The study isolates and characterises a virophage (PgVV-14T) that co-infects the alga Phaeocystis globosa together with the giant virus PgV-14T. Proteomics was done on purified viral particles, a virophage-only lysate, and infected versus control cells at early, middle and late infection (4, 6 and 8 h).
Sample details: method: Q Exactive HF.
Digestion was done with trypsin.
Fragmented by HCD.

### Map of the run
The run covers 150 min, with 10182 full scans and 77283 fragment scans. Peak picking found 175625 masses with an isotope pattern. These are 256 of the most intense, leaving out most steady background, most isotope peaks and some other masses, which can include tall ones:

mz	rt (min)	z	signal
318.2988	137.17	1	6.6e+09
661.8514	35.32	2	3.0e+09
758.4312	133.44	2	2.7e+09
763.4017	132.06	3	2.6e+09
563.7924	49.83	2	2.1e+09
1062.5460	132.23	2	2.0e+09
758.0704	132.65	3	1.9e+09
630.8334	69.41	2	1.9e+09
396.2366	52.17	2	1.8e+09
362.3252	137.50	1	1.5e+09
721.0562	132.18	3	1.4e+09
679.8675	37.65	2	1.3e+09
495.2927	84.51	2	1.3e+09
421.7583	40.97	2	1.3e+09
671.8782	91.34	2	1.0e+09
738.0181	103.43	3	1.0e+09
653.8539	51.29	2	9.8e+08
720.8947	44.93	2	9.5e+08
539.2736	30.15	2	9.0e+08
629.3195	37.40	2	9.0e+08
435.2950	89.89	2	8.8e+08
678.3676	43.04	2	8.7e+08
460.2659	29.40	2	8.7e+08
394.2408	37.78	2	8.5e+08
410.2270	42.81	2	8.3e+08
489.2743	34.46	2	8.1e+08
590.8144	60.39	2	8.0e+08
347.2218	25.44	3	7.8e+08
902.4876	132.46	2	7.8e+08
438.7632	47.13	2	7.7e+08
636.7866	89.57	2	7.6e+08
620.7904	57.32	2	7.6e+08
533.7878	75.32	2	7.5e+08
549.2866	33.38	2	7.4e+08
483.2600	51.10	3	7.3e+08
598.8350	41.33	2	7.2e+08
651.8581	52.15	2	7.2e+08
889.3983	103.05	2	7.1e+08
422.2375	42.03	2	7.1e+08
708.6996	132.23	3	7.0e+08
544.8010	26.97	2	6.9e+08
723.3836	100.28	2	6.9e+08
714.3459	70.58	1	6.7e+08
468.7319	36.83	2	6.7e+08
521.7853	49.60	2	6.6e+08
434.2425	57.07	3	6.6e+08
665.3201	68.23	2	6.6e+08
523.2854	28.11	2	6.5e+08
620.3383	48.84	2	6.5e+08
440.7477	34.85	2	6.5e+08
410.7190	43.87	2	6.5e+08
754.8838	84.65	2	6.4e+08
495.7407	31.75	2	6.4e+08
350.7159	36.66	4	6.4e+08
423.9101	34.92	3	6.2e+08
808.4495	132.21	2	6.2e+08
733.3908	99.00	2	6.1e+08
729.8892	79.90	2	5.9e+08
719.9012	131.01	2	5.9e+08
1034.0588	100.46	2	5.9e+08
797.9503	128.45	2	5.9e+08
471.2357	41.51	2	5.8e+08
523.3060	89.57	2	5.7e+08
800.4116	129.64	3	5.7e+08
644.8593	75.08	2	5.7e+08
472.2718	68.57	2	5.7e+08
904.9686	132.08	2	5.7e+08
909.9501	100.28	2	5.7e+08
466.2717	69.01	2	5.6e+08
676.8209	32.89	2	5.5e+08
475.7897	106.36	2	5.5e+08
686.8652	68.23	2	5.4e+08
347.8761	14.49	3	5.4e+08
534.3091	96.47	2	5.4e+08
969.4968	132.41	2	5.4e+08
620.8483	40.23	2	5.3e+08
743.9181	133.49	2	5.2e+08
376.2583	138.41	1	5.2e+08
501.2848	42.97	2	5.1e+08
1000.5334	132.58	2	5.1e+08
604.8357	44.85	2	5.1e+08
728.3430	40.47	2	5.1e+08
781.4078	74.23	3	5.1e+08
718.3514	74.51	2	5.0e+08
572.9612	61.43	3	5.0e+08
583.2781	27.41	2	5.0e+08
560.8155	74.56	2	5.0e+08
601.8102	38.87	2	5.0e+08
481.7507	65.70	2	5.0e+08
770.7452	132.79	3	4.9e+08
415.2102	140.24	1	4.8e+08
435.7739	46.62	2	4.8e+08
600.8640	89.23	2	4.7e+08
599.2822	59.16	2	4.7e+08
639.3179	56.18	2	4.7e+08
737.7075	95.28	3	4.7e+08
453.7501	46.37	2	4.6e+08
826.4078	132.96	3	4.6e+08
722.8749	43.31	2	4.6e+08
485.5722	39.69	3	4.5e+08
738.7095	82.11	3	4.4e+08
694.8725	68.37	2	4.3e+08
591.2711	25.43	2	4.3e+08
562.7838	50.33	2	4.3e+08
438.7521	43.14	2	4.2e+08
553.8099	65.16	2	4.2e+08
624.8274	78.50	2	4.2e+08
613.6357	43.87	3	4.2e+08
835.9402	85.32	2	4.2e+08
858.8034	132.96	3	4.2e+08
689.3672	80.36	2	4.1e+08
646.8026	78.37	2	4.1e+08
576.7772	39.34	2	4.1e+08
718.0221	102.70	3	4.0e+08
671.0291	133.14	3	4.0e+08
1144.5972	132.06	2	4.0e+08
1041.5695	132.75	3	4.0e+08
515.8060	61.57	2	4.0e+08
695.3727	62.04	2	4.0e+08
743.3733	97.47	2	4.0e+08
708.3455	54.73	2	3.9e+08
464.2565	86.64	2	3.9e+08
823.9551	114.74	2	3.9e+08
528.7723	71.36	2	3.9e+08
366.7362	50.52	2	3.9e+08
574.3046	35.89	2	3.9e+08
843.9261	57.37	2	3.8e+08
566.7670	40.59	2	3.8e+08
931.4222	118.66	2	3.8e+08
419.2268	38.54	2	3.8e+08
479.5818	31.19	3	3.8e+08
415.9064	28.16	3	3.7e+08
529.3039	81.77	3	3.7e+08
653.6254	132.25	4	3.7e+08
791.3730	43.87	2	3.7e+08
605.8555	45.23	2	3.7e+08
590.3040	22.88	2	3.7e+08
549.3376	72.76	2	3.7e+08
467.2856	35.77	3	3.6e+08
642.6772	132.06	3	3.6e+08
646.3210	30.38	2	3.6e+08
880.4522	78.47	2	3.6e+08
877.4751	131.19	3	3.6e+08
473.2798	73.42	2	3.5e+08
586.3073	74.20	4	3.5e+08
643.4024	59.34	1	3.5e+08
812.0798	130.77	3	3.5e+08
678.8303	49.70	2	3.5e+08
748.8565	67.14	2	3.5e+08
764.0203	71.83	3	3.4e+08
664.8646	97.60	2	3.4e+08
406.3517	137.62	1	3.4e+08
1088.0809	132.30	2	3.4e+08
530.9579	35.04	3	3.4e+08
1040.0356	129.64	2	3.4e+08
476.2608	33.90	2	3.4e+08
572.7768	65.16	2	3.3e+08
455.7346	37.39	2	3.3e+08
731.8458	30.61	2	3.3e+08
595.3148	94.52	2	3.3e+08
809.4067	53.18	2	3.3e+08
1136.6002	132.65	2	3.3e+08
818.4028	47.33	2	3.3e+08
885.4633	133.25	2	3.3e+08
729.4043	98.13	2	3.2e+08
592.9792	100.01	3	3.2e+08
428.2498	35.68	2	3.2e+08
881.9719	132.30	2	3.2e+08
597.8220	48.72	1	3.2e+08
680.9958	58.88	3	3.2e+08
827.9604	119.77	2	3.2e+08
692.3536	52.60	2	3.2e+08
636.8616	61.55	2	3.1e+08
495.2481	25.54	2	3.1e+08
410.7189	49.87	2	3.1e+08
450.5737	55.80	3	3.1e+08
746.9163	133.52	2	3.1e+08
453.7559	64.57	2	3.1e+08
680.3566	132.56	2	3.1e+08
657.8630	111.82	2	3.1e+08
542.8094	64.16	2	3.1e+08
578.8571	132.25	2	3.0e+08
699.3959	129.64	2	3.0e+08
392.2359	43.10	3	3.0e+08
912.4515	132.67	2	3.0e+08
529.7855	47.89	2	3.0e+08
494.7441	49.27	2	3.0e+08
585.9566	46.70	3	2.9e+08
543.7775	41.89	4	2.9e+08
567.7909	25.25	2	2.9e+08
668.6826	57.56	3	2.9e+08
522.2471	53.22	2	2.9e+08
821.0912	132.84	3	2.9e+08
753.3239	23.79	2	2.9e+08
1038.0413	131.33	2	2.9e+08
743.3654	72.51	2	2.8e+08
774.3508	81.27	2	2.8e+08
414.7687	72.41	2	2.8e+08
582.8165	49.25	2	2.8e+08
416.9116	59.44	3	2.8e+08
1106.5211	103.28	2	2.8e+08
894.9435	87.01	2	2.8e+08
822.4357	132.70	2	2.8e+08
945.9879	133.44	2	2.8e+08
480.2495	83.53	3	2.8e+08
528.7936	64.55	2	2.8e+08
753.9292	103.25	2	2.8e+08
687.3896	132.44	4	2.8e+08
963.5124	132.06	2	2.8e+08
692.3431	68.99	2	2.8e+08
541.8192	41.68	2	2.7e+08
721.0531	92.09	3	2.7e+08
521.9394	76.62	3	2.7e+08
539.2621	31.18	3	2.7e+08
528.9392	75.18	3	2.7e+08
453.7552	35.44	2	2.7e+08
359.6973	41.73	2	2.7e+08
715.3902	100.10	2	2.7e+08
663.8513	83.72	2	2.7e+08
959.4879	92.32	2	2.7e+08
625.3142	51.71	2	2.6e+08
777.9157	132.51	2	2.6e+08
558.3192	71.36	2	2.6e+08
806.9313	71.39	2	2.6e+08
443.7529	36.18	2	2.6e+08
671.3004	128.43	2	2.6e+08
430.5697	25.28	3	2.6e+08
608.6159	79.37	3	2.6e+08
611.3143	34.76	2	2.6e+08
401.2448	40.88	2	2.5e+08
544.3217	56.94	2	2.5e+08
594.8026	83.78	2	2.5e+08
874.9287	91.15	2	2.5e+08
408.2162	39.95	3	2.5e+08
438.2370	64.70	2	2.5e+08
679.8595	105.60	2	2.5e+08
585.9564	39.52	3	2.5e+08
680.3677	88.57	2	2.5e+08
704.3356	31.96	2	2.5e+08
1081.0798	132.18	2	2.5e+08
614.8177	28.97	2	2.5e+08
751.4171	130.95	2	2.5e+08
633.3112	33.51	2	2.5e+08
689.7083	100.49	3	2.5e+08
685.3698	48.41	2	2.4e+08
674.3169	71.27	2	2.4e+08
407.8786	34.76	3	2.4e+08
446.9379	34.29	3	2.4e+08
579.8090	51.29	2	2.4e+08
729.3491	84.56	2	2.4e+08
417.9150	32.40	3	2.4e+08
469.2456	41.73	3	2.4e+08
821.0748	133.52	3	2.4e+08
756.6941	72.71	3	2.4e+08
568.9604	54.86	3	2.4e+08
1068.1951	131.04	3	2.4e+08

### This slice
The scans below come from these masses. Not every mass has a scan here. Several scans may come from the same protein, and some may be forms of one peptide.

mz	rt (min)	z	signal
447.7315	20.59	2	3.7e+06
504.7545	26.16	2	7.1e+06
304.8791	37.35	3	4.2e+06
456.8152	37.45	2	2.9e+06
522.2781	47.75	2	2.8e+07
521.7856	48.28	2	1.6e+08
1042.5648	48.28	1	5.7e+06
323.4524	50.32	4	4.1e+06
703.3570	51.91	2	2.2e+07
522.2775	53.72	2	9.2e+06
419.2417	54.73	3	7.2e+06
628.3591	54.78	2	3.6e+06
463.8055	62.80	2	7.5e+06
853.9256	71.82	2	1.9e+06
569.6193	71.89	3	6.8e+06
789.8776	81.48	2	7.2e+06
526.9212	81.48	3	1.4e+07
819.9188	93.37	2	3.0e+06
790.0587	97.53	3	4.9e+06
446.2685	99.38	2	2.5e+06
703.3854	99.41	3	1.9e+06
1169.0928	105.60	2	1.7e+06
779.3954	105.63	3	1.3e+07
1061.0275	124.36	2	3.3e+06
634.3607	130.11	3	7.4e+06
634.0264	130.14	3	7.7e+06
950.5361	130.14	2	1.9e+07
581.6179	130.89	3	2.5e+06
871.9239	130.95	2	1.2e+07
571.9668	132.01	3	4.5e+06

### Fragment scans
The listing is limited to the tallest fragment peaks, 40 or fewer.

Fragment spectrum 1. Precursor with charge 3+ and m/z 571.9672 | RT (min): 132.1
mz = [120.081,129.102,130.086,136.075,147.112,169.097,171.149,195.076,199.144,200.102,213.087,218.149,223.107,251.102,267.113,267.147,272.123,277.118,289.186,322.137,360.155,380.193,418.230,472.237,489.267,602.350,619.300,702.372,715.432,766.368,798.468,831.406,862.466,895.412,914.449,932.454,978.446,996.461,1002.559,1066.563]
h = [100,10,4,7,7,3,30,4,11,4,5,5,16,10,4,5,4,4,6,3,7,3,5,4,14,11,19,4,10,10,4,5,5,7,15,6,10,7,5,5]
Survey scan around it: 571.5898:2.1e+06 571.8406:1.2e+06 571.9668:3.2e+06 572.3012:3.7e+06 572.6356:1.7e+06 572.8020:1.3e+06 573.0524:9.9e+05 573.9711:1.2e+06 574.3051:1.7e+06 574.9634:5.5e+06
Ion assignments:
147.112: y1 +K
218.149: y2 +A
289.186: y3 +A
418.230: y4 +E
489.267: y5 +A
602.350: y6 +L
715.432: y7 +L
862.466: y8 +M[Oxidation]
1066.563: y10 +GF
199.144: b2 +VV
129.102: y1-H2O
130.086: y1-NH3
472.237: y5-NH3
798.468: y8-CH4SO
1002.559: y10-CH4SO
171.149: a2
200.102: int AQ
223.107: int SY-CO
251.102: int SY
272.123: int AEA
322.137: int SYA
120.081: immonium F
136.075: immonium Y
Peptide call: VVSYAQGFM[Oxidation]LLAEAAK, probability 99%

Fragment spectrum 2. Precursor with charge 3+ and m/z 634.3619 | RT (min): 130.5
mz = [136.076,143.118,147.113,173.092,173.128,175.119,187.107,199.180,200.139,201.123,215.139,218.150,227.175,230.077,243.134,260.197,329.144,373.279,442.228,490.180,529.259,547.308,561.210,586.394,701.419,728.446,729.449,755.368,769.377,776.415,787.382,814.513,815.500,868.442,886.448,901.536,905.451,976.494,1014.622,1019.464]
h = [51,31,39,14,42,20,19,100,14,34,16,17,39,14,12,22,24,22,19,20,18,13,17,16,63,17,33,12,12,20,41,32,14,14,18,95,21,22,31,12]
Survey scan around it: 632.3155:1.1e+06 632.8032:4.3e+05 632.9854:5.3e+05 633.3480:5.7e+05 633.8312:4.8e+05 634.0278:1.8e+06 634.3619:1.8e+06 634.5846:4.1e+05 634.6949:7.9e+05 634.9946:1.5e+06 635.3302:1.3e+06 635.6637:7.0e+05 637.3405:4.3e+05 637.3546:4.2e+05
Ion assignments:
147.113: y1 +K
260.197: y2 +L
373.279: y3 +I
586.394: y5 +NV
701.419: y6 +D
901.536: y8 +SI
1014.622: y9 +L
227.175: b2 +LI
787.382: b8
886.448: b9 +V
769.377: b8-H2O
868.442: b9-H2O
199.180: a2
173.092: int AT
173.128: int LS-CO
201.123: int LS
230.077: int DN
329.144: int DNV
442.228: int IDNV
Peptide call: LIATGSEDVLSIDNVILK with an M+1 precursor, probability 99%

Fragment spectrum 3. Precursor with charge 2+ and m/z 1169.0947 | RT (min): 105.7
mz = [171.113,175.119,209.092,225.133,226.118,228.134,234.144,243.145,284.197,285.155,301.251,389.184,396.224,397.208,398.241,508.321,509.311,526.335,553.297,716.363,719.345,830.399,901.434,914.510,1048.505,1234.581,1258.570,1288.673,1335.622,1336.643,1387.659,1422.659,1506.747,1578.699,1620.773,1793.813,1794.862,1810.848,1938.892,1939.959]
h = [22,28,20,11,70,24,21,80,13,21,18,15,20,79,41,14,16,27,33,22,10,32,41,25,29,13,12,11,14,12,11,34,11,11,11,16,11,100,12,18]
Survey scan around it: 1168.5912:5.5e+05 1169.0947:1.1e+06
Ion assignments:
234.144: y2 +SK
397.208: y3 +Y
553.297: y5 +GV
716.363: y6 +Y
830.399: y7 +N
901.434: y8 +A
1048.505: y9 +F
1234.581: y10 +W
1335.622: y11 +T
1422.659: y12 +S
1810.848: y15 +PYQ
171.113: b2 +IG
284.197: b3 +I
398.241: b4 +N
526.335: b5 +K
914.510: b8 +PYQ
1288.673: b11 +STW
1506.747: b13 +FA
1939.959: b17
1793.813: y15-NH3
508.321: b5-H2O
509.311: b5-NH3
228.134: int IN
243.145: int NK
285.155: int GIN
389.184: int PYQ
Peptide call: IGINKPYQSTWFANYGVYSK with an M+1 precursor, probability 99%

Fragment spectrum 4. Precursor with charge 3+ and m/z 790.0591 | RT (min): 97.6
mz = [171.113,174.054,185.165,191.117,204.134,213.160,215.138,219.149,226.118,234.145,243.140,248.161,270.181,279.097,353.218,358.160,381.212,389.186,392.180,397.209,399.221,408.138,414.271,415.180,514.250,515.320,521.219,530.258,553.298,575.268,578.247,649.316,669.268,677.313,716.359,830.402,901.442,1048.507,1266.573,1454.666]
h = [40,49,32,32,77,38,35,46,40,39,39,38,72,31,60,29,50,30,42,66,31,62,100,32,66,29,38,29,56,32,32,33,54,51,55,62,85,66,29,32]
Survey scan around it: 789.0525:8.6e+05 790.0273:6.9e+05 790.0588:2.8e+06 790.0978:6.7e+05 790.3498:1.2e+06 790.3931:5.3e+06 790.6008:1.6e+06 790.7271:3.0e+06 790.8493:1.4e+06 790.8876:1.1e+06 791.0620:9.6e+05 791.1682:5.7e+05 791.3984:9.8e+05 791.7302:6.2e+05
Ion assignments:
234.145: y2 +SK
397.209: y3 +Y
553.298: y5 +GV
716.359: y6 +Y
830.402: y7 +N
901.442: y8 +A
1048.507: y9 +F
1266.573: y10 +W[Dioxidation]
1454.666: y12 +ST
171.113: b2 +IG
381.212: b4-NH3
Peptide call: IGINKPYQSTW[Dioxidation]FANYGVYSK, probability 90%

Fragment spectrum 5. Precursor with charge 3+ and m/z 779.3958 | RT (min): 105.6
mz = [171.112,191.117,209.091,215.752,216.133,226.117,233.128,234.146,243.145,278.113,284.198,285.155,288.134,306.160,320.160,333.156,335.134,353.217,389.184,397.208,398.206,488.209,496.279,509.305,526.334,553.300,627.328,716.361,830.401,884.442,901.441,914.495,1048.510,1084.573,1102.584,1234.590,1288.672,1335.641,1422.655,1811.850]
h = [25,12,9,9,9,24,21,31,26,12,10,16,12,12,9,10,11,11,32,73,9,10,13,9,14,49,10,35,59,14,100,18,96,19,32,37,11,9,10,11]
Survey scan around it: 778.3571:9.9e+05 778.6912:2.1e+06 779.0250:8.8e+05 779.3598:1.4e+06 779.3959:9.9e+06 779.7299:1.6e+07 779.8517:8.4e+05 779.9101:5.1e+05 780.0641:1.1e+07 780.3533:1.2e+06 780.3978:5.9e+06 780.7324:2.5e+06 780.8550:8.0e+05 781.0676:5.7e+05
Against scan 4, the neutral mass is about 31.99 Da lighter. Shared peaks include that scan's b2, y2, y3, y5, y6, y7, y8 and y9. Moved by the same mass: scan 4's y10 to 1234.590, y12 to 1422.655.
Ion assignments:
234.146: y2 +SK
397.208: y3 +Y
496.279: y4 +V
553.300: y5 +G
716.361: y6 +Y
830.401: y7 +N
901.441: y8 +A
1048.510: y9 +F
1234.590: y10 +W
1335.641: y11 +T
1422.655: y12 +S
171.112: b2 +IG
284.198: b3 +I
526.334: b5 +NK
914.495: b8 +PYQ
1102.584: b10 +ST
1288.672: b11 +W
216.133: y2-H2O
509.305: b5-NH3
1084.573: b10-H2O
243.145: int NK
278.113: int NY
285.155: int GIN
288.134: int TW
320.160: int YGV
333.156: int FAN
335.134: int NYG
389.184: int PYQ
Peptide call: IGINKPYQSTWFANYGVYSK, probability 99%

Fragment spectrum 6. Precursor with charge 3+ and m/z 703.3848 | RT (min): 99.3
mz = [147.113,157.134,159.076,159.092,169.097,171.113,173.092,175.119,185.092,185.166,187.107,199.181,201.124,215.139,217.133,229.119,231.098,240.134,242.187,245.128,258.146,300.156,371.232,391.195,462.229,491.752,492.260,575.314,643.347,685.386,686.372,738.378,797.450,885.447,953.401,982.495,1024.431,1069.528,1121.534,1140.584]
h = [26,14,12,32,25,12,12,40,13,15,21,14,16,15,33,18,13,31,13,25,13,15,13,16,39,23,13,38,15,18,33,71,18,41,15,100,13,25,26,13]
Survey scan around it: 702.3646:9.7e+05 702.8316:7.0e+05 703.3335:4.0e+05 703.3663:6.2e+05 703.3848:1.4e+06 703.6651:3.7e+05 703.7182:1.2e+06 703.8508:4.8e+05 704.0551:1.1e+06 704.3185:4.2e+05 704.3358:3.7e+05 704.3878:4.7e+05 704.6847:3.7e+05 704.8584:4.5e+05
Ion assignments:
175.119: y1 +R
391.195: y3 +SE
462.229: y4 +A
575.314: y5 +L
738.378: y6 +Y
885.447: y7 +F
982.495: y8 +P
491.752: y8 2+
1069.528: y9 +S
1140.584: y10 +A
187.107: b2 +VS
258.146: b3 +A
371.232: b4 +L
169.097: b2-H2O
240.134: b3-H2O
159.076: int SA
173.092: int TA
185.092: int PS
217.133: int PF-CO
242.187: int LK
245.128: int PF
Peptide call: VSALLKPSTAASPFYLASER, probability 99%

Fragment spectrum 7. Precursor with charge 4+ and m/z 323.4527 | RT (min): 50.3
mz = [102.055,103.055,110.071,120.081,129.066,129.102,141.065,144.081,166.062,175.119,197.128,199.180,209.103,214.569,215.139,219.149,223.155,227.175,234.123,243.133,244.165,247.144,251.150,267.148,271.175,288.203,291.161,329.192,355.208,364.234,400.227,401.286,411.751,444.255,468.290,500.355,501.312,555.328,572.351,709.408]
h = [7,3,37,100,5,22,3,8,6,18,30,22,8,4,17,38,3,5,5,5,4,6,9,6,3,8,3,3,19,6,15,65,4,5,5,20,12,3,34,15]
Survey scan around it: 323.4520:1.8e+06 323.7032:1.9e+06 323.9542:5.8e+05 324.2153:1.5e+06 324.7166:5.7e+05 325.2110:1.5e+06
Ion assignments:
244.165: y2 +PK
501.312: y4 +TR
572.351: y5 +A
709.408: y6 +H
355.208: y6 2+
411.751: y7 2+ +I
468.290: y8 2+ +L
243.133: b2 +IE
129.102: y1-H2O
555.328: y5-NH3
215.139: a2
329.192: int ATR
364.234: int LIH
102.055: immonium E
110.071: immonium H
Peptide call: IELLIHATRPK, probability 99%

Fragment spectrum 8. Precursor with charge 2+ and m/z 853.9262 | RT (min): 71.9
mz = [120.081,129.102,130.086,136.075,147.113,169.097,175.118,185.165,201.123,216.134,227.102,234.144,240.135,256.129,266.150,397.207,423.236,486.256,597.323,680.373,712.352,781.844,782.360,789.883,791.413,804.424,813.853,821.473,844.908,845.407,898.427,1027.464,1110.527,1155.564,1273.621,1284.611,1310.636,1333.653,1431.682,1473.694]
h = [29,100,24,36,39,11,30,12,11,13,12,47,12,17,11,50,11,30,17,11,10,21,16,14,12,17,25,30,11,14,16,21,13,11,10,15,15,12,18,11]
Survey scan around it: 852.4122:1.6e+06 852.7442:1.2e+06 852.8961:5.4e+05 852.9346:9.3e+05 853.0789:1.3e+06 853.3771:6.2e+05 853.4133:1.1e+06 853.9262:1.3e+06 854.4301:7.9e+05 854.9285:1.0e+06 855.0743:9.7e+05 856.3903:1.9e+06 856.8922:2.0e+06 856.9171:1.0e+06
Ion assignments:
147.113: y1 +K
234.144: y2 +S
397.207: y3 +Y
597.323: y5 +TV
712.352: y6 +D
898.427: y7 +W
1027.464: y8 +E
1155.564: y9 +K
1284.611: y10 +E
1431.682: y11 +F
789.883: y12 2+ +F
423.236: b3 +KFF
680.373: b5 +EK
1110.527: b8 +EWD
1310.636: b10 +TV
1473.694: b11 +Y
129.102: y1-H2O
130.086: y1-NH3
216.134: y2-H2O
791.413: b6-H2O
844.908: precursor-H2O 2+
845.407: precursor-NH3 2+
201.123: int TV
120.081: immonium F
136.075: immonium Y
Peptide call: KFFEKEWDTVYSK, probability 99%

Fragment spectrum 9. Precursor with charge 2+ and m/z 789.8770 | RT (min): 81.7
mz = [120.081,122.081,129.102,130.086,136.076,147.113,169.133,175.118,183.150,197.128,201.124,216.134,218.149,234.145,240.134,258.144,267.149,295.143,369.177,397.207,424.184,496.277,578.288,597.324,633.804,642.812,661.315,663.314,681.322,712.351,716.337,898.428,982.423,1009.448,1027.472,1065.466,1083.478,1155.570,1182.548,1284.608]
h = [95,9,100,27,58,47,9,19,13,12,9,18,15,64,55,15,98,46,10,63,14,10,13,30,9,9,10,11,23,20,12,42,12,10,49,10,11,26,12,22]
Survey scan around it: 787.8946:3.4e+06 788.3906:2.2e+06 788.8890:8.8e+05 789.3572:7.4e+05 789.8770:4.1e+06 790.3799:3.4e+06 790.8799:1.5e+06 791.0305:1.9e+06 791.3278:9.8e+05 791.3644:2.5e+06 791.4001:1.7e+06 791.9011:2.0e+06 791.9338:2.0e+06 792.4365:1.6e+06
Relative to scan 8, this peptide measures about 128.10 Da lighter. The peaks in common include that scan's y2, y3, y5, y6, y7, y8, y9 and y10. Shifted by that mass: that scan's b3 to 295.143 (b2 here), b8 to 982.423 (b7 here), b10 to 1182.548 (b9 here).
Ion assignments:
147.113: y1 +K
234.145: y2 +S
397.207: y3 +Y
496.277: y4 +V
597.324: y5 +T
712.351: y6 +D
898.428: y7 +W
1027.472: y8 +E
1155.570: y9 +K
578.288: y9 2+
1284.608: y10 +E
642.812: y10 2+
716.337: y11 2+ +F
295.143: b2 +FF
424.184: b3 +E
681.322: b5 +KE
982.423: b7 +WD
1083.478: b8 +T
1182.548: b9 +V
129.102: y1-H2O
130.086: y1-NH3
216.134: y2-H2O
633.804: y10-H2O 2+
663.314: b5-H2O
1065.466: b8-H2O
267.149: a2
201.124: int TV
240.134: int EK-H2O
258.144: int EK
120.081: immonium F
136.076: immonium Y
Peptide call: FFEKEWDTVYSK, probability 99%

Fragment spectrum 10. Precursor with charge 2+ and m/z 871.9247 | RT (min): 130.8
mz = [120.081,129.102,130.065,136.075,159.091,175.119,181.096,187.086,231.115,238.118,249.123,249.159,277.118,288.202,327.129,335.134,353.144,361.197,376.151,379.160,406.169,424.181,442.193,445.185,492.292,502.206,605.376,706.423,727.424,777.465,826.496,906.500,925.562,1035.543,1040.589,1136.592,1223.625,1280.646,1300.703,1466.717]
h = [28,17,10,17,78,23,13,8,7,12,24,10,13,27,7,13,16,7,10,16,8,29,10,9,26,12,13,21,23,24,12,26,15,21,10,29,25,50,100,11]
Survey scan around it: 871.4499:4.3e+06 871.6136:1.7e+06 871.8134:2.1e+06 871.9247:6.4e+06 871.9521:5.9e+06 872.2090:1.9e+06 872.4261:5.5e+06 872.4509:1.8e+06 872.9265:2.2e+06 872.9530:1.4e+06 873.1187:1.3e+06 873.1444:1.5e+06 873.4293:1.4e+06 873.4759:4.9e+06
Ion assignments:
175.119: y1 +R
288.202: y2 +L
492.292: y4 +GF
605.376: y5 +I
706.423: y6 +T
777.465: y7 +A
906.500: y8 +E
1035.543: y9 +E
1136.592: y10 +T
1223.625: y11 +S
1280.646: y12 +G
1466.717: y13 +W
277.118: b2 +EF
445.185: b3-H2O
502.206: b4-H2O
249.123: a2
120.081: immonium F
159.091: immonium W
Peptide call: EFWGSTEEATIGFLR, probability 99%

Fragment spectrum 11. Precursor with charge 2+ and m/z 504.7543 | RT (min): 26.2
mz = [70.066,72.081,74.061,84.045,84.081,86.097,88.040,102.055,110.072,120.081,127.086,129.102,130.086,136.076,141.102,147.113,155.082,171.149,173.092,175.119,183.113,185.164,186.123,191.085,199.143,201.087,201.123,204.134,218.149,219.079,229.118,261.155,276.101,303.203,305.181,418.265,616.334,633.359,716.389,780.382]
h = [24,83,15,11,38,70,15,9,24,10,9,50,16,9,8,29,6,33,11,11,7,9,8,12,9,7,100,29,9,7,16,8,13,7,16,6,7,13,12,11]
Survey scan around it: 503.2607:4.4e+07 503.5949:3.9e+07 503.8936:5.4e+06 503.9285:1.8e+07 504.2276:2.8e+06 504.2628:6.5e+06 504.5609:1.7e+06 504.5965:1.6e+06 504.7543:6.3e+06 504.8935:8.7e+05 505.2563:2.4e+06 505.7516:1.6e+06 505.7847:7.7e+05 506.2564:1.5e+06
Ion assignments:
147.113: y1 +K
218.149: y2 +A
305.181: y3 +S
418.265: y4 +I
633.359: y6 +QS
780.382: y7 +M[Oxidation]
229.118: b2 +DI
129.102: y1-H2O
130.086: y1-NH3
616.334: y6-NH3
716.389: y7-CH4SO
88.040: a1
201.123: a2
84.045: immonium Q-NH3
84.081: immonium K-NH3
86.097: immonium L/I
Peptide call: DIM[Oxidation]QSISAK, probability 95%

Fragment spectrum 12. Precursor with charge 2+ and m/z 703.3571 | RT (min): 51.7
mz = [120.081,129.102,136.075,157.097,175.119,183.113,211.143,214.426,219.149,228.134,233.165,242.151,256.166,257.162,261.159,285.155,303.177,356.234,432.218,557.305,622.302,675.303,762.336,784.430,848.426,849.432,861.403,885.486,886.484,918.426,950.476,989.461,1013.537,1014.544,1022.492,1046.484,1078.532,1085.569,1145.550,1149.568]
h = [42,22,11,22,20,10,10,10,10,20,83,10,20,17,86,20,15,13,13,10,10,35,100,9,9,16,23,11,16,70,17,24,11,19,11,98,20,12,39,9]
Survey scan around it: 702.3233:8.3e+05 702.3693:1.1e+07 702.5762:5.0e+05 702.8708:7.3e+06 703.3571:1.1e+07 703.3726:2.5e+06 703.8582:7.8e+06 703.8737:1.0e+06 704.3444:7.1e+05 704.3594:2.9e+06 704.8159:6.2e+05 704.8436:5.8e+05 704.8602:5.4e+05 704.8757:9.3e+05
Ion assignments:
175.119: y1 +R
303.177: y3 +GA
432.218: y4 +E
675.303: y7 +GGE
762.336: y8 +S
861.403: y9 +V
918.426: y10 +G
989.461: y11 +A
1046.484: y12 +G
1145.550: y13 +V
261.159: b2 +LF
233.165: a2
129.102: int VG-CO
157.097: int VG
228.134: int VGA
285.155: int VGAG
120.081: immonium F
Peptide call: LFVGAGVSGGEEGAR, probability 99%

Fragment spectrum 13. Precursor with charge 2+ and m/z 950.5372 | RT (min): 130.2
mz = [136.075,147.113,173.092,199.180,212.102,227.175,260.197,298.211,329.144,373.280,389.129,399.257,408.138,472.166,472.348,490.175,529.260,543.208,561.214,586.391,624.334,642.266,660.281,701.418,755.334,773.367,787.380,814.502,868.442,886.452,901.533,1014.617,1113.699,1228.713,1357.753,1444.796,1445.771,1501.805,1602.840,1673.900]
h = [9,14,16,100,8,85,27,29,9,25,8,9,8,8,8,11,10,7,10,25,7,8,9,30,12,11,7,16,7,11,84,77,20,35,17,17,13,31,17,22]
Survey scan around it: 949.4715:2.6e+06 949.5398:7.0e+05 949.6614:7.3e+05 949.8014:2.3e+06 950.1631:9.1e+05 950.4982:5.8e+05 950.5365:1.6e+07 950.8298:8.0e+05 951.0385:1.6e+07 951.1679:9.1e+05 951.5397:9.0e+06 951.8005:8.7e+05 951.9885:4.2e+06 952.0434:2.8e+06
Ion assignments:
147.113: y1 +K
260.197: y2 +L
373.280: y3 +I
472.348: y4 +V
586.391: y5 +N
701.418: y6 +D
814.502: y7 +I
901.533: y8 +S
1014.617: y9 +L
1228.713: y11 +DV
1357.753: y12 +E
1444.796: y13 +S
1501.805: y14 +G
1673.900: y16 +AT
227.175: b2 +LI
298.211: b3 +A
399.257: b4 +T
787.380: b8
886.452: b9 +V
868.442: b9-H2O
199.180: a2
173.092: int AT
329.144: int DNV
389.129: int GSED
Peptide call: LIATGSEDVLSIDNVILK, probability 99%

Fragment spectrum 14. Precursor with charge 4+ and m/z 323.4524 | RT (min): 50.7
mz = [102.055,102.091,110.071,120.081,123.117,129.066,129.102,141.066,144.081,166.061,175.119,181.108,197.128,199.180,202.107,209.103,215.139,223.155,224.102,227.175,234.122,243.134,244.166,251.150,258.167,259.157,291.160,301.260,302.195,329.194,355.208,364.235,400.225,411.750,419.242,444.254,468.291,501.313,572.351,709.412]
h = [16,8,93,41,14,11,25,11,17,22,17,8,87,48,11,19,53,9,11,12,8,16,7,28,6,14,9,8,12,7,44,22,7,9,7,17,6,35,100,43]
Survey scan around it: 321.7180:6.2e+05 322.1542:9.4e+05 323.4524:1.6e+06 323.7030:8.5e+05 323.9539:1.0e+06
Same precursor as scan 7 and at about the same time. The peaks in common include that scan's b2, y2, y4, y5, y6, y6 2+, y7 2+ and y8 2+.
Ion assignments:
244.166: y2 +PK
501.313: y4 +TR
572.351: y5 +A
709.412: y6 +H
355.208: y6 2+
411.750: y7 2+ +I
468.291: y8 2+ +L
243.134: b2 +IE
129.102: y1-H2O
215.139: a2
181.108: int HA-CO
199.180: int LL-CO
209.103: int HA
223.155: int IH-CO
227.175: int LL
251.150: int IH
329.194: int ATR
364.235: int LIH
102.055: immonium E
110.071: immonium H
Peptide call: IELLIHATRPK, probability 99%

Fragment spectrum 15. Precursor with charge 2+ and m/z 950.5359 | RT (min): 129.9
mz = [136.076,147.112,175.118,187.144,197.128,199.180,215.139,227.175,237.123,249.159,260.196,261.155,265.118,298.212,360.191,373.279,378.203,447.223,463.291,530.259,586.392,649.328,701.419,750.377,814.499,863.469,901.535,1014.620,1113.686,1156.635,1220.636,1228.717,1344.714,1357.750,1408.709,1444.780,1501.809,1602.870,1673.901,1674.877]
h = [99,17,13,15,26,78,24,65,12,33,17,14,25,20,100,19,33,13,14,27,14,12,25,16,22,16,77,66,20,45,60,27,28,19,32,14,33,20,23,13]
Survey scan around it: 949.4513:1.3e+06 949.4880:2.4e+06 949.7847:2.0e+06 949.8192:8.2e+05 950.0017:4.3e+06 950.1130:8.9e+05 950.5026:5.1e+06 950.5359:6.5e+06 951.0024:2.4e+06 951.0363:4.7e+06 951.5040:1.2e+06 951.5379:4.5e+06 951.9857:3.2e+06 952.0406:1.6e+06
Same precursor as scan 13 and at about the same time. Recurring here: scan 13's y7, y8, y9, y11, y12, y13, y14 and y16.
Ion assignments:
147.112: y1 +K
260.196: y2 +L
373.279: y3 +I
586.392: y5 +NV
701.419: y6 +D
814.499: y7 +I
901.535: y8 +S
1014.620: y9 +L
1113.686: y10 +V
1228.717: y11 +D
1357.750: y12 +E
1444.780: y13 +S
1501.809: y14 +G
1602.870: y15 +T
1673.901: y16 +A
227.175: b2 +LI
298.212: b3 +A
199.180: a2
Peptide call: LIATGSEDVLSIDNVILK, probability 99%

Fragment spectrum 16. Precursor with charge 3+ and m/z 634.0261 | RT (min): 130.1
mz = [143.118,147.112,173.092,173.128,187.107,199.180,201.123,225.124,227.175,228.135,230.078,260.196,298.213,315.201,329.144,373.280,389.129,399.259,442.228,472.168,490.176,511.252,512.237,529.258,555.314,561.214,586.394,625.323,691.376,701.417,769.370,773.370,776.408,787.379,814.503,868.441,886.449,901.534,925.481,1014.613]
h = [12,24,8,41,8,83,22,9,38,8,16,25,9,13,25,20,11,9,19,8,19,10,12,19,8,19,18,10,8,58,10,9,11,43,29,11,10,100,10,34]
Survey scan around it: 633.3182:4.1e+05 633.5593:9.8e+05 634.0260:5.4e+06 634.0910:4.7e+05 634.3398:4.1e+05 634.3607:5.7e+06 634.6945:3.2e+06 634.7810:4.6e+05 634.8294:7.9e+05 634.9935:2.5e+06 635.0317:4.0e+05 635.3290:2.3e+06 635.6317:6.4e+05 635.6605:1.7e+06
Same neutral mass as scan 15, at another charge and at about the same time. The peaks in common include that scan's y1, y2, y3, y5, y6, y7, y8 and y9.
Ion assignments:
147.112: y1 +K
260.196: y2 +L
373.280: y3 +I
586.394: y5 +NV
701.417: y6 +D
814.503: y7 +I
901.534: y8 +S
1014.613: y9 +L
227.175: b2 +LI
298.213: b3 +A
399.259: b4 +T
787.379: b8
886.449: b9 +V
769.370: b8-H2O
868.441: b9-H2O
199.180: a2
173.092: int AT
173.128: int LS-CO
201.123: int LS
230.078: int DN
329.144: int DNV
389.129: int GSED
442.228: int IDNV
Peptide call: LIATGSEDVLSIDNVILK, probability 99%

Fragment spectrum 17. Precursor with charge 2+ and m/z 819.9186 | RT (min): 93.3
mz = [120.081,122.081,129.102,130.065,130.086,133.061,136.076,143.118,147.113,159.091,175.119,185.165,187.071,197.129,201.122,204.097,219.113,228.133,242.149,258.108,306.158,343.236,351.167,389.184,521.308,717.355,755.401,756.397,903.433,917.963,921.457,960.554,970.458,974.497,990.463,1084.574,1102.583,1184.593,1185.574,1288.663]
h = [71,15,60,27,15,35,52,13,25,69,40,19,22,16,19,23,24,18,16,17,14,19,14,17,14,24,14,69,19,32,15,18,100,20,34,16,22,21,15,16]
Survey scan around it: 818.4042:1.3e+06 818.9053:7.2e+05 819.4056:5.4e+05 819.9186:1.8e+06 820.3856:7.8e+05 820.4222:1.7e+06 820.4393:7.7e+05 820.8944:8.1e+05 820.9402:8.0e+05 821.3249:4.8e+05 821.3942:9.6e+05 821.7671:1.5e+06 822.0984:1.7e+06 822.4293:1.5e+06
Compared with scan 5, the neutral mass is about 697.34 Da lighter. Recurring here: scan 5's b10 and b11. Moved by the same mass: that scan's y7 to 133.061 (y1 here), y8 to 204.097 (y2 here), y9 to 351.167 (y3 here).
Ion assignments:
133.061: y1 +N
204.097: y2 +A
351.167: y3 +F
1102.583: b10
1288.663: b11 +W
187.071: y2-NH3
1084.574: b10-H2O
143.118: a2
389.184: int PYQ
120.081: immonium F
136.076: immonium Y
159.091: immonium W
Peptide call: IGINKPYQSTWFAN, probability 80%; something else, probability 20%

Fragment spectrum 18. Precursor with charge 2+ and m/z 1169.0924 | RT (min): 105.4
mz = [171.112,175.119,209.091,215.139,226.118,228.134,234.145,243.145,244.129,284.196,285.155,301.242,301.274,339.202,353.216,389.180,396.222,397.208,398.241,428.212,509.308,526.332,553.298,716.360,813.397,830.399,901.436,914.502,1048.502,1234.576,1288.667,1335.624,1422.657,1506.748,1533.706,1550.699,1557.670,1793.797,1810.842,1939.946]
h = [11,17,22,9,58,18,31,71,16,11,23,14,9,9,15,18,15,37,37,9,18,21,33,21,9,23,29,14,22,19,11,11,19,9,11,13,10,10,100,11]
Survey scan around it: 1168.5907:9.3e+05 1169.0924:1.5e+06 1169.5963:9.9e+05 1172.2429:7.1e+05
Ion assignments:
234.145: y2 +SK
397.208: y3 +Y
553.298: y5 +GV
716.360: y6 +Y
830.399: y7 +N
901.436: y8 +A
1048.502: y9 +F
1234.576: y10 +W
1335.624: y11 +T
1422.657: y12 +S
1550.699: y13 +Q
1810.842: y15 +PY
171.112: b2 +IG
284.196: b3 +I
398.241: b4 +N
526.332: b5 +K
914.502: b8 +PYQ
1288.667: b11 +STW
1506.748: b13 +FA
1939.946: b17
1533.706: y13-NH3
1793.797: y15-NH3
509.308: b5-NH3
228.134: int IN
243.145: int NK
285.155: int GIN
389.180: int PYQ
Peptide call: IGINKPYQSTWFANYGVYSK with an M+1 precursor, probability 99%

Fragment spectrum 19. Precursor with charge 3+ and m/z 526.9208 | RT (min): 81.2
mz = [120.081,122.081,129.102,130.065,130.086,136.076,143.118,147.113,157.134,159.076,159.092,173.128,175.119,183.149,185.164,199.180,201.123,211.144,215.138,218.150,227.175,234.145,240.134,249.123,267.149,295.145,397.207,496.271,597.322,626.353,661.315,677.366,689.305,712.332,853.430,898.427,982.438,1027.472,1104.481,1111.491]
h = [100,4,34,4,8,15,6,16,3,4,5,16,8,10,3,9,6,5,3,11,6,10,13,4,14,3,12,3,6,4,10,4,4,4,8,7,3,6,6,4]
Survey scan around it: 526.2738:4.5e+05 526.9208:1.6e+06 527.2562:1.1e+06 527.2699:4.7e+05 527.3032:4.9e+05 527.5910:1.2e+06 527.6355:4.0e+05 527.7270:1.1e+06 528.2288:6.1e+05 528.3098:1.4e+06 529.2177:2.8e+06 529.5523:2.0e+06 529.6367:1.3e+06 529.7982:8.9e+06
The same neutral mass as scan 9, at another charge and at about the same time. The peaks in common include scan 9's b7, y1, y2, y3, y4, y5, y7 and y8.
Ion assignments:
147.113: y1 +K
234.145: y2 +S
397.207: y3 +Y
496.271: y4 +V
597.322: y5 +T
898.427: y7 +WD
1027.472: y8 +E
295.145: b2 +FF
982.438: b7
129.102: y1-H2O
130.086: y1-NH3
267.149: a2
173.128: int TV-CO
201.123: int TV
120.081: immonium F
136.076: immonium Y
159.092: immonium W
Peptide call: FFEKEWDTVYSK, probability 99%

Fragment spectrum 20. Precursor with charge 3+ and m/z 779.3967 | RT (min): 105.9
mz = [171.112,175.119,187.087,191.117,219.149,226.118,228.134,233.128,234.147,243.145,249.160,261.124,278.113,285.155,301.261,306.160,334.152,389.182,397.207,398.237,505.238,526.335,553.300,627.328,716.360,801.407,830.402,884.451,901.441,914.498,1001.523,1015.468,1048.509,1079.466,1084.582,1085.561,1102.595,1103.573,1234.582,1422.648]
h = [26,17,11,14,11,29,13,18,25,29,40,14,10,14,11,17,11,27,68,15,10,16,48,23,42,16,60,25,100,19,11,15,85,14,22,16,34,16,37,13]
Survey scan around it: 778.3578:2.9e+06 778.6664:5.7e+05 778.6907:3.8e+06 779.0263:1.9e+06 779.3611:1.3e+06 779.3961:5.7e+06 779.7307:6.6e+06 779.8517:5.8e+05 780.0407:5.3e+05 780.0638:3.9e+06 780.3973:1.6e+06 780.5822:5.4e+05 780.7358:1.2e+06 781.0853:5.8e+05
Same precursor as scan 5 and at about the same time. The peaks in common include that scan's y3, y5, y6, y7, y8, y9, y10 and y12.
Ion assignments:
234.147: y2 +SK
397.207: y3 +Y
553.300: y5 +GV
716.360: y6 +Y
830.402: y7 +N
901.441: y8 +A
1048.509: y9 +F
1234.582: y10 +W
1422.648: y12 +ST
171.112: b2 +IG
398.237: b4 +IN
526.335: b5 +K
914.498: b8 +PYQ
1001.523: b9 +S
1102.595: b10 +T
1084.582: b10-H2O
1085.561: b10-NH3
228.134: int IN
233.128: int PY-CO
243.145: int NK
261.124: int PY
278.113: int NY
285.155: int GIN
306.160: int WF-CO
334.152: int WF
389.182: int PYQ
Peptide call: IGINKPYQSTWFANYGVYSK, probability 99%

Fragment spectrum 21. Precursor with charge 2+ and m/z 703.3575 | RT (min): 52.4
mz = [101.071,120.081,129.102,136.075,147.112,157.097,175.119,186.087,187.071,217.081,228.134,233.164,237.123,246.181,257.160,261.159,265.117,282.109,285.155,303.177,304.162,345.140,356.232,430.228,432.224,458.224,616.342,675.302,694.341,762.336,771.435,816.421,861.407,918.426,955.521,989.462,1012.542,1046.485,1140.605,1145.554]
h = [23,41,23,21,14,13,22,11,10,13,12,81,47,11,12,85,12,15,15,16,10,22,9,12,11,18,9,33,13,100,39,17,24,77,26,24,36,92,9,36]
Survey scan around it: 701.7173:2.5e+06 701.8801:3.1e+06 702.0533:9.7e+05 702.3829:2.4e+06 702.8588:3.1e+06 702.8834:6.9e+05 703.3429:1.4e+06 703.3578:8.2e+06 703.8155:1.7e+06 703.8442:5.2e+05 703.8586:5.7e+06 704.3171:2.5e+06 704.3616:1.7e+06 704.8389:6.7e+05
Same precursor as scan 12. The peaks in common include that scan's y4, y7, y8, y9, y10, y11, y12 and y13.
Ion assignments:
175.119: y1 +R
303.177: y3 +GA
432.224: y4 +E
675.302: y7 +GGE
762.336: y8 +S
861.407: y9 +V
918.426: y10 +G
989.462: y11 +A
1046.485: y12 +G
1145.554: y13 +V
261.159: b2 +LF
233.164: a2
129.102: int VG-CO
157.097: int VG
186.087: int GAG
187.071: int GE
228.134: int VGA
285.155: int VGAG
304.162: int FVG
120.081: immonium F
Peptide call: LFVGAGVSGGEEGAR, probability 99%

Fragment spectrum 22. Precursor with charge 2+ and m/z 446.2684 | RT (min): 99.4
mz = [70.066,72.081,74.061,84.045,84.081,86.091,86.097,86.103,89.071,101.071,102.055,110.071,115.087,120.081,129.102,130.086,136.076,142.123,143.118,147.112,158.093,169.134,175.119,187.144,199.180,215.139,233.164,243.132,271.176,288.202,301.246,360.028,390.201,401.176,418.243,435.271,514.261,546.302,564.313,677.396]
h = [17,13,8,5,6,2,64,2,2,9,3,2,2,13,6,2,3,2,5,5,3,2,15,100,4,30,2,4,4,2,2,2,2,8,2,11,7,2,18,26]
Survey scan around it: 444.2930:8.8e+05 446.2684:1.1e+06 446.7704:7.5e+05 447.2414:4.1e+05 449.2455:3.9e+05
Ion assignments:
175.119: y1 +R
288.202: y2 +L
435.271: y3 +F
564.313: y4 +E
677.396: y5 +I
215.139: b2 +TL
158.093: y1-NH3
271.176: y2-NH3
418.243: y3-NH3
546.302: y4-H2O
74.061: a1
187.144: a2
243.132: int IE
390.201: int IEF
84.045: immonium E-H2O
86.097: immonium L/I
102.055: immonium E
120.081: immonium F
Peptide call: TLIEFLR, probability 90%

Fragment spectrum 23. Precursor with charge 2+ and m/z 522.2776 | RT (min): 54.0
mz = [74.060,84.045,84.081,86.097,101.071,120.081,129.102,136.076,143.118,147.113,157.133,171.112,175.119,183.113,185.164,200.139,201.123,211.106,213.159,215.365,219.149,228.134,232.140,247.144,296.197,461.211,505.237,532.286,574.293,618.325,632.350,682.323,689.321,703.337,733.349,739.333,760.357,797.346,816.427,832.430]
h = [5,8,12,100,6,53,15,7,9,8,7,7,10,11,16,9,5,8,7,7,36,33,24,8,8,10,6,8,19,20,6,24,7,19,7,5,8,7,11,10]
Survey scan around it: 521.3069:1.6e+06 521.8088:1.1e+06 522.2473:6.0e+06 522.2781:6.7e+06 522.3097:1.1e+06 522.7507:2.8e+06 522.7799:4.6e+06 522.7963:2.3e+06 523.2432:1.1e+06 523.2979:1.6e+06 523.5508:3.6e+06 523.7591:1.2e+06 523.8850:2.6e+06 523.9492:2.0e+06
Ion assignments:
175.119: y1 +R
232.140: y2 +G
461.211: y4 +NN[Deamidated]
689.321: y6 +EV
760.357: y7 +A
171.112: b2 +GL
143.118: a2
84.045: immonium E-H2O
86.097: immonium L/I
Peptide call: GLLAEVNN[Deamidated]GR, probability 80%; something else, probability 20%

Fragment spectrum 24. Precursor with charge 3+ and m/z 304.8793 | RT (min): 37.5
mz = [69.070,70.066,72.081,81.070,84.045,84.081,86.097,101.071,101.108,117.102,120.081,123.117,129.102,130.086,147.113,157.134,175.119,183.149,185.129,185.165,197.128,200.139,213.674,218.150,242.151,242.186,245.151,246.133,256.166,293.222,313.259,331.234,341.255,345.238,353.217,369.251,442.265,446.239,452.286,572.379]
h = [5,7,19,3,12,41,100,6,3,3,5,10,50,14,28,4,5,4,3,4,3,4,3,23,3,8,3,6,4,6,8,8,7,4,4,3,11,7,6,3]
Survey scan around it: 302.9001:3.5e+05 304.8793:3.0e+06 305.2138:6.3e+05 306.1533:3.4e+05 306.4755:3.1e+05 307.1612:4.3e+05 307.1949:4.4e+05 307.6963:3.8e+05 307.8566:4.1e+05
Ion assignments:
147.113: y1 +K
218.150: y2 +A
331.234: y3 +I
572.379: y5 +IQ
242.186: b2 +LK
341.255: b3 +V
129.102: y1-H2O
130.086: y1-NH3
200.139: y2-H2O
442.265: y4-NH3
313.259: a3
157.134: int IA-CO
185.129: int IA
242.151: int IQ
72.081: immonium V
84.045: immonium Q-NH3
84.081: immonium K-NH3
86.097: immonium L/I
101.071: immonium Q
101.108: immonium K
Peptide call: LKVIQIAK, probability 99%

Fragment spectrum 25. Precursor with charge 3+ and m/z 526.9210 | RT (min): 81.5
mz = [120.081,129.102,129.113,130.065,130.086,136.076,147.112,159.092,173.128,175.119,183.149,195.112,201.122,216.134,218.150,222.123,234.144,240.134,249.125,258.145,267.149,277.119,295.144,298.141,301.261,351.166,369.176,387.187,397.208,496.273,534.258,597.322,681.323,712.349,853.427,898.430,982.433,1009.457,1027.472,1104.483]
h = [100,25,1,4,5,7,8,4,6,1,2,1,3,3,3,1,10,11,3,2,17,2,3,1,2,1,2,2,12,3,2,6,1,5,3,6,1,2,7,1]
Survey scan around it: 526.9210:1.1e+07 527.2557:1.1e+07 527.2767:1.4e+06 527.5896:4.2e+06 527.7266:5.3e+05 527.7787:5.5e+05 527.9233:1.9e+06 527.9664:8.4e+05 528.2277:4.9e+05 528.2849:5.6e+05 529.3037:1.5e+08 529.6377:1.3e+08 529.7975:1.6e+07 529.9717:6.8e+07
The same precursor as scan 19 and at about the same time. The peaks in common include scan 19's b7, y1, y2, y3, y4, y5, y7 and y8.
Ion assignments:
147.112: y1 +K
234.144: y2 +S
397.208: y3 +Y
496.273: y4 +V
597.322: y5 +T
712.349: y6 +D
898.430: y7 +W
1027.472: y8 +E
295.144: b2 +FF
681.323: b5 +EKE
982.433: b7 +WD
129.102: y1-H2O
130.086: y1-NH3
216.134: y2-H2O
1009.457: y8-H2O
267.149: a2
173.128: int TV-CO
201.122: int TV
240.134: int EK-H2O
249.125: int FE-CO
258.145: int EK
277.119: int FE
369.176: int EKE-H2O
387.187: int EKE
534.258: int FEKE
120.081: immonium F
136.076: immonium Y
159.092: immonium W
Peptide call: FFEKEWDTVYSK, probability 99%

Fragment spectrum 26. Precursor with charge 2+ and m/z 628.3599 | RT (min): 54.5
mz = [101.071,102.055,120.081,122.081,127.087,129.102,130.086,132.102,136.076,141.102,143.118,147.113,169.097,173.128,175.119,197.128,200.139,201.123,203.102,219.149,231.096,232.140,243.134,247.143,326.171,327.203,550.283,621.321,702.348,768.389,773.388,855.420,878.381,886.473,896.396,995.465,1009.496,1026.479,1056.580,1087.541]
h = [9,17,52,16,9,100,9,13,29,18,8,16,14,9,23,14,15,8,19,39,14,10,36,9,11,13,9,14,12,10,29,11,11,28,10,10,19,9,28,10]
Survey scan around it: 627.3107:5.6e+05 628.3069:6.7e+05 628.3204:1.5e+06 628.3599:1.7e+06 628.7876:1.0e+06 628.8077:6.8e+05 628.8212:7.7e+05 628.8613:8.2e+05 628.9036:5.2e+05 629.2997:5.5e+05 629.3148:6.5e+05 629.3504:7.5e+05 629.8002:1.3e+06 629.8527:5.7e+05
Ion assignments:
175.119: y1 +R
232.140: y2 +G
702.348: y6
773.388: y7 +A
886.473: y8 +L
1056.580: y10 +GL
200.139: b2 +AK
Peptide call: AKGLLAE[Methyl]VNNGR, probability 85%; something else, probability 15%

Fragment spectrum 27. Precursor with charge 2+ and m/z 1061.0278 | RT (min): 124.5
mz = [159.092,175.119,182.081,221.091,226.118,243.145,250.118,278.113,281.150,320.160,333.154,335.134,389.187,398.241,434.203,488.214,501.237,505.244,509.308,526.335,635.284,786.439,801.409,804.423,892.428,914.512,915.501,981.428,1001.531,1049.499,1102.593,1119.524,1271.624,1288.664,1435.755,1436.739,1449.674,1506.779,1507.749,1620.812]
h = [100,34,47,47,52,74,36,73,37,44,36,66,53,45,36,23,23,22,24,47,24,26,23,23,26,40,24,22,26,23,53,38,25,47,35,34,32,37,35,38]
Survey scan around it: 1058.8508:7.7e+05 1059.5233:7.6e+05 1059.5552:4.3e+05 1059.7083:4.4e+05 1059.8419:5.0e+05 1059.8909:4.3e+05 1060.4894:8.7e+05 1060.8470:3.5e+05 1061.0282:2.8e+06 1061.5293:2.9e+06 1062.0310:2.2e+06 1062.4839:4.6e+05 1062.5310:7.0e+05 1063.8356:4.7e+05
Against scan 5, this peptide measures about 215.12 Da lighter. Recurring here: scan 5's b5, b8, b10 and b11. Moved by the same mass: that scan's y3 to 182.081 (y1 here), y4 to 281.150 (y2 here), y6 to 501.237 (y4 here).
Ion assignments:
182.081: y1 +Y
281.150: y2 +V
501.237: y4 +YG
398.241: b4
526.335: b5 +K
786.439: b7 +PY
914.512: b8 +Q
1001.531: b9 +S
1102.593: b10 +T
1288.664: b11 +W
1435.755: b12 +F
1506.779: b13 +A
1620.812: b14 +N
892.428: b15 2+ +Y
320.160: y3-H2O
509.308: b5-NH3
1271.624: b11-NH3
221.091: int YG
243.145: int NK
250.118: int NY-CO
278.113: int NY
333.154: int FAN
335.134: int NYG
434.203: int NYGV
159.092: immonium W
Peptide call: IGINKPYQSTWFANYGVY, probability 99%

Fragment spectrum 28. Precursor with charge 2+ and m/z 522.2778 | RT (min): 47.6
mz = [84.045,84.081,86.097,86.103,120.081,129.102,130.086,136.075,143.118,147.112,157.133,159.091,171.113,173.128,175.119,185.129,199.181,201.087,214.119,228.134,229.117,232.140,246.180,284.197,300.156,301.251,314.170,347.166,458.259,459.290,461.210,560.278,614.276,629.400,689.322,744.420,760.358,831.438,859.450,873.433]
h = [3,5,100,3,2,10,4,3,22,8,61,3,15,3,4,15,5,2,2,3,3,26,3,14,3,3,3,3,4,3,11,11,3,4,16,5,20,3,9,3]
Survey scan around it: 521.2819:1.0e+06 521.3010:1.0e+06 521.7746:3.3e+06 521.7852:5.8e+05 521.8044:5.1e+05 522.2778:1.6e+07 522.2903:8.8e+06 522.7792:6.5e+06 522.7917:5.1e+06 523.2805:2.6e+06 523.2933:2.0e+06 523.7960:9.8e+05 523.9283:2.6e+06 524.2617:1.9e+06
Ion assignments:
175.119: y1 +R
232.140: y2 +G
347.166: y3 +N[Deamidated]
461.210: y4 +N
560.278: y5 +V
689.322: y6 +E
760.358: y7 +A
171.113: b2 +GL
284.197: b3 +L
143.118: a2
157.133: int LA-CO
185.129: int LA
201.087: int AE
214.119: int VN
229.117: int EV
300.156: int AEV
314.170: int LAE
84.045: immonium E-H2O
86.097: immonium L/I
Peptide call: GLLAEVNN[Deamidated]GR, probability 99%

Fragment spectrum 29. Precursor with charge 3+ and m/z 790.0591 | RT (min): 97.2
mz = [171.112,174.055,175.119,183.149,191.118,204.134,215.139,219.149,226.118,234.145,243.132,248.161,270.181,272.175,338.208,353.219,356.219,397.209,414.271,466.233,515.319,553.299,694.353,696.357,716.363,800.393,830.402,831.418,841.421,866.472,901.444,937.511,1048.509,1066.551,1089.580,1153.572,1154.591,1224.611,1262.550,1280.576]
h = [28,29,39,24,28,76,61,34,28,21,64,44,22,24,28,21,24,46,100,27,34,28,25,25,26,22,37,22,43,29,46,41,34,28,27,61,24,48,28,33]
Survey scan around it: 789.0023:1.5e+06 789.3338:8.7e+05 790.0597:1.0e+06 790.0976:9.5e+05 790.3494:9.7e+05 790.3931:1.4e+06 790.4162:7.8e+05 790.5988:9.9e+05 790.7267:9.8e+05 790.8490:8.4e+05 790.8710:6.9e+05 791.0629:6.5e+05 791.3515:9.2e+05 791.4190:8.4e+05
Ion assignments:
234.145: y2 +SK
397.209: y3 +Y
553.299: y5 +GV
716.363: y6 +Y
830.402: y7 +N
901.444: y8 +A
1048.509: y9 +F
171.112: b2 +IG
Peptide call: IGINKPYQSTW[Dioxidation]FANYGVYSK, probability 35%; something else, probability 65%

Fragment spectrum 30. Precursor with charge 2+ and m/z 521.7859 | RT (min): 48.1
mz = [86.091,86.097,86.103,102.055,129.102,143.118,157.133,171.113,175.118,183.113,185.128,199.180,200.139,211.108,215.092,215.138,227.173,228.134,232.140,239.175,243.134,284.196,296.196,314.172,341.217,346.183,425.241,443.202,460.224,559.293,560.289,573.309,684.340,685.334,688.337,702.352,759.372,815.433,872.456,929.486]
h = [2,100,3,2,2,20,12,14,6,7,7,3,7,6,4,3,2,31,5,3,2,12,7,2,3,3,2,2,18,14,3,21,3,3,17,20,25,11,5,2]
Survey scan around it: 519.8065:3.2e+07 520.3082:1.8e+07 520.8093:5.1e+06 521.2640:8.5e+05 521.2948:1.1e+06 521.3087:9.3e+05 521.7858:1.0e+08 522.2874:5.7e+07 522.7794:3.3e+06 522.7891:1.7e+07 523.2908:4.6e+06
Relative to scan 28, this peptide measures about 0.98 Da lighter. The peaks in common include that scan's b2, b3, y1 and y2. Shifted by that mass: that scan's y3 to 346.183, y4 to 460.224, y5 to 559.293, y6 to 688.337, y7 to 759.372.
Ion assignments:
175.118: y1 +R
232.140: y2 +G
346.183: y3 +N
460.224: y4 +N
559.293: y5 +V
688.337: y6 +E
759.372: y7 +A
872.456: y8 +L
171.113: b2 +GL
284.196: b3 +L
443.202: y4-NH3
143.118: a2
157.133: int LA-CO
185.128: int LA
199.180: int LL-CO
227.173: int LL
314.172: int LAE
86.097: immonium L/I
102.055: immonium E
Peptide call: GLLAEVNNGR, probability 99%

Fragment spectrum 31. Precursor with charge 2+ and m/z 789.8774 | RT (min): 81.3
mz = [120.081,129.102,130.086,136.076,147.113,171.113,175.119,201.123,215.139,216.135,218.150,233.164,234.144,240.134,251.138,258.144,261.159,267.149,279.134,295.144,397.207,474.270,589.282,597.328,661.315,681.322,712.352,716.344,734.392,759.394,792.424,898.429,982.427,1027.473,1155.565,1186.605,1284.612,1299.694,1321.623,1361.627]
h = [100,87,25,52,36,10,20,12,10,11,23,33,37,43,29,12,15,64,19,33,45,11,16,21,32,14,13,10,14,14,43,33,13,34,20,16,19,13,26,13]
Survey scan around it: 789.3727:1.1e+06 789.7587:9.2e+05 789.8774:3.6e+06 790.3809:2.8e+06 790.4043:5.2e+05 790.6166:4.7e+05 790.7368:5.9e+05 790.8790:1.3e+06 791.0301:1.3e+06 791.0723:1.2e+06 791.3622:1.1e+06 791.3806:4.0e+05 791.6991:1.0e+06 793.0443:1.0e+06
The same neutral mass as scan 19, in a different charge state and at about the same time. Recurring here: that scan's b2, b7, y1, y2, y3, y5, y7 and y8.
Ion assignments:
147.113: y1 +K
234.144: y2 +S
397.207: y3 +Y
597.328: y5 +TV
712.352: y6 +D
898.429: y7 +W
1027.473: y8 +E
1155.565: y9 +K
1284.612: y10 +E
716.344: y11 2+ +F
295.144: b2 +FF
681.322: b5 +EKE
982.427: b7 +WD
129.102: y1-H2O
130.086: y1-NH3
216.135: y2-H2O
267.149: a2
201.123: int TV
240.134: int EK-H2O
258.144: int EK
120.081: immonium F
136.076: immonium Y
Peptide call: FFEKEWDTVYSK, probability 99%

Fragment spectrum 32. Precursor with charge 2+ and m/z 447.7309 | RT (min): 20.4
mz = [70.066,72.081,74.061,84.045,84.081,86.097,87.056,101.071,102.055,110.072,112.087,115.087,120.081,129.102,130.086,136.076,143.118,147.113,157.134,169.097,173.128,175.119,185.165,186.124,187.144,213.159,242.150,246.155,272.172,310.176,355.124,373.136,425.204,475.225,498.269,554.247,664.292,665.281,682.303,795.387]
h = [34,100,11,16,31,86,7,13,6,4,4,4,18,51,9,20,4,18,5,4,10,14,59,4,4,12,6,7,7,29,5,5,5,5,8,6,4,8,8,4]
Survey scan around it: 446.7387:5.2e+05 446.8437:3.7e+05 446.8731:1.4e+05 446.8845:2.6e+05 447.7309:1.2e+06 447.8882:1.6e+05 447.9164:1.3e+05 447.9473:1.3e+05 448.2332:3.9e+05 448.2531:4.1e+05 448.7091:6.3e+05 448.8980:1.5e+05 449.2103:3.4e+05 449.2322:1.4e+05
Ion assignments:
147.113: y1 +K
310.176: y2 +Y
425.204: y3 +D
554.247: y4 +E
682.303: y5 +Q
795.387: y6 +L
213.159: b2 +VL
129.102: y1-H2O
130.086: y1-NH3
664.292: y5-H2O
665.281: y5-NH3
185.165: a2
242.150: int LQ
355.124: int QED-H2O
373.136: int QED
72.081: immonium V
84.045: immonium E-H2O
84.081: immonium K-NH3
86.097: immonium L/I
101.071: immonium Q
102.055: immonium E
136.076: immonium Y
Peptide call: VLQEDYK, probability 99%

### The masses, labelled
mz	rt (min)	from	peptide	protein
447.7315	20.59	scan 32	VLQEDYK	rps3
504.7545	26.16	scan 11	DIM[Oxidation]QSISAK	6-phosphogluconate dehydrogenase, decarboxylating (A0A7S0EHA0)
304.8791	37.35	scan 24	LKVIQIAK	rps3
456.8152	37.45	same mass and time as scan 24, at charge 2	LKVIQIAK	rps3
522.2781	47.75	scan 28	GLLAEVNN[Deamidated]GR	Uncharacterized protein (A0A6T7NWX1)
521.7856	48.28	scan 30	GLLAEVNNGR	Uncharacterized protein (A0A6T7NWX1)
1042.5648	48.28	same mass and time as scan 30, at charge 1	GLLAEVNNGR	Uncharacterized protein (A0A6T7NWX1)
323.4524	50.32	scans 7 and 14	IELLIHATRPK	rps3
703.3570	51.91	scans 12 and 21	LFVGAGVSGGEEGAR	6-phosphogluconate dehydrogenase, decarboxylating (A0A7S0EHA0)
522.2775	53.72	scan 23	GLLAEVNN[Deamidated]GR (uncertain)	Uncharacterized protein (A0A6T7NWX1), if the peptide is right
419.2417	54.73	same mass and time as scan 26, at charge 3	AKGLLAE[Methyl]VNNGR	Uncharacterized protein (A0A6T7NWX1)
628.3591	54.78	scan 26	AKGLLAE[Methyl]VNNGR	Uncharacterized protein (A0A6T7NWX1)
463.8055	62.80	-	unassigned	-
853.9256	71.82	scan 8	KFFEKEWDTVYSK	rps3
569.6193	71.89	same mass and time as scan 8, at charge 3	KFFEKEWDTVYSK	rps3
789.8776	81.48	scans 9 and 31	FFEKEWDTVYSK	rps3
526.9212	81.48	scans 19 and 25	FFEKEWDTVYSK	rps3
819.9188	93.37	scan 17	IGINKPYQSTWFAN (uncertain)	rps3, if the peptide is right
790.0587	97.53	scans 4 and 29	IGINKPYQSTW[Dioxidation]FANYGVYSK	rps3
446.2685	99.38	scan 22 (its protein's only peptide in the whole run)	TLIEFLR	RNA helicase (A0A7S0EB76) (rests on one peptide)
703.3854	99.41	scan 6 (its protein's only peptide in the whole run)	VSALLKPSTAASPFYLASER	Uncharacterized protein (A0A7S0EHN4) (rests on one peptide)
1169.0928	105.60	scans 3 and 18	IGINKPYQSTWFANYGVYSK with an M+1 precursor	rps3
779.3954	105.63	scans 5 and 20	IGINKPYQSTWFANYGVYSK	rps3
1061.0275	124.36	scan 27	IGINKPYQSTWFANYGVY	rps3
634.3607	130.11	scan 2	LIATGSEDVLSIDNVILK with an M+1 precursor	rps3
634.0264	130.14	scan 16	LIATGSEDVLSIDNVILK	rps3
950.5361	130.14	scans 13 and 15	LIATGSEDVLSIDNVILK	rps3
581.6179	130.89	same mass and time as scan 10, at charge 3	EFWGSTEEATIGFLR	Uncharacterized protein (A0A6T7NWX1)
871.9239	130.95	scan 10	EFWGSTEEATIGFLR	Uncharacterized protein (A0A6T7NWX1)
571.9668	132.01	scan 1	VVSYAQGFM[Oxidation]LLAEAAK	6-phosphogluconate dehydrogenase, decarboxylating (A0A7S0EHA0)

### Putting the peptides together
- Scans 1, 11, 12 and 21: 3 peptides of 6-phosphogluconate dehydrogenase, decarboxylating (PANT1444_LOCUS8760, A0A7S0EHA0, Phaeocystis antarctica). These scans cover residues 142-156, 175-183 and 355-370 of its 506 residues.
- Scans 2, 3, 4, 5, 7, 8, 9, 13, 14, 15, 16, 18, 19, 20, 24, 25, 27, 31 and 32: 8 peptides of Small ribosomal subunit protein uS3c (rps3, A0A891ZMS3, Phaeocystis globosa). These scans cover residues 12-38, 41-53, 68-96 and 109-116 of its 218 residues. Scans 17 and 29 may belong here too.
- Scans 10, 26, 28 and 30: 3 peptides of Uncharacterized protein (PANT1444_LOCUS3159, A0A6T7NWX1, Phaeocystis antarctica). These scans cover residues 75-89 and 209-220 of its 266 residues. Scan 23 may belong here too.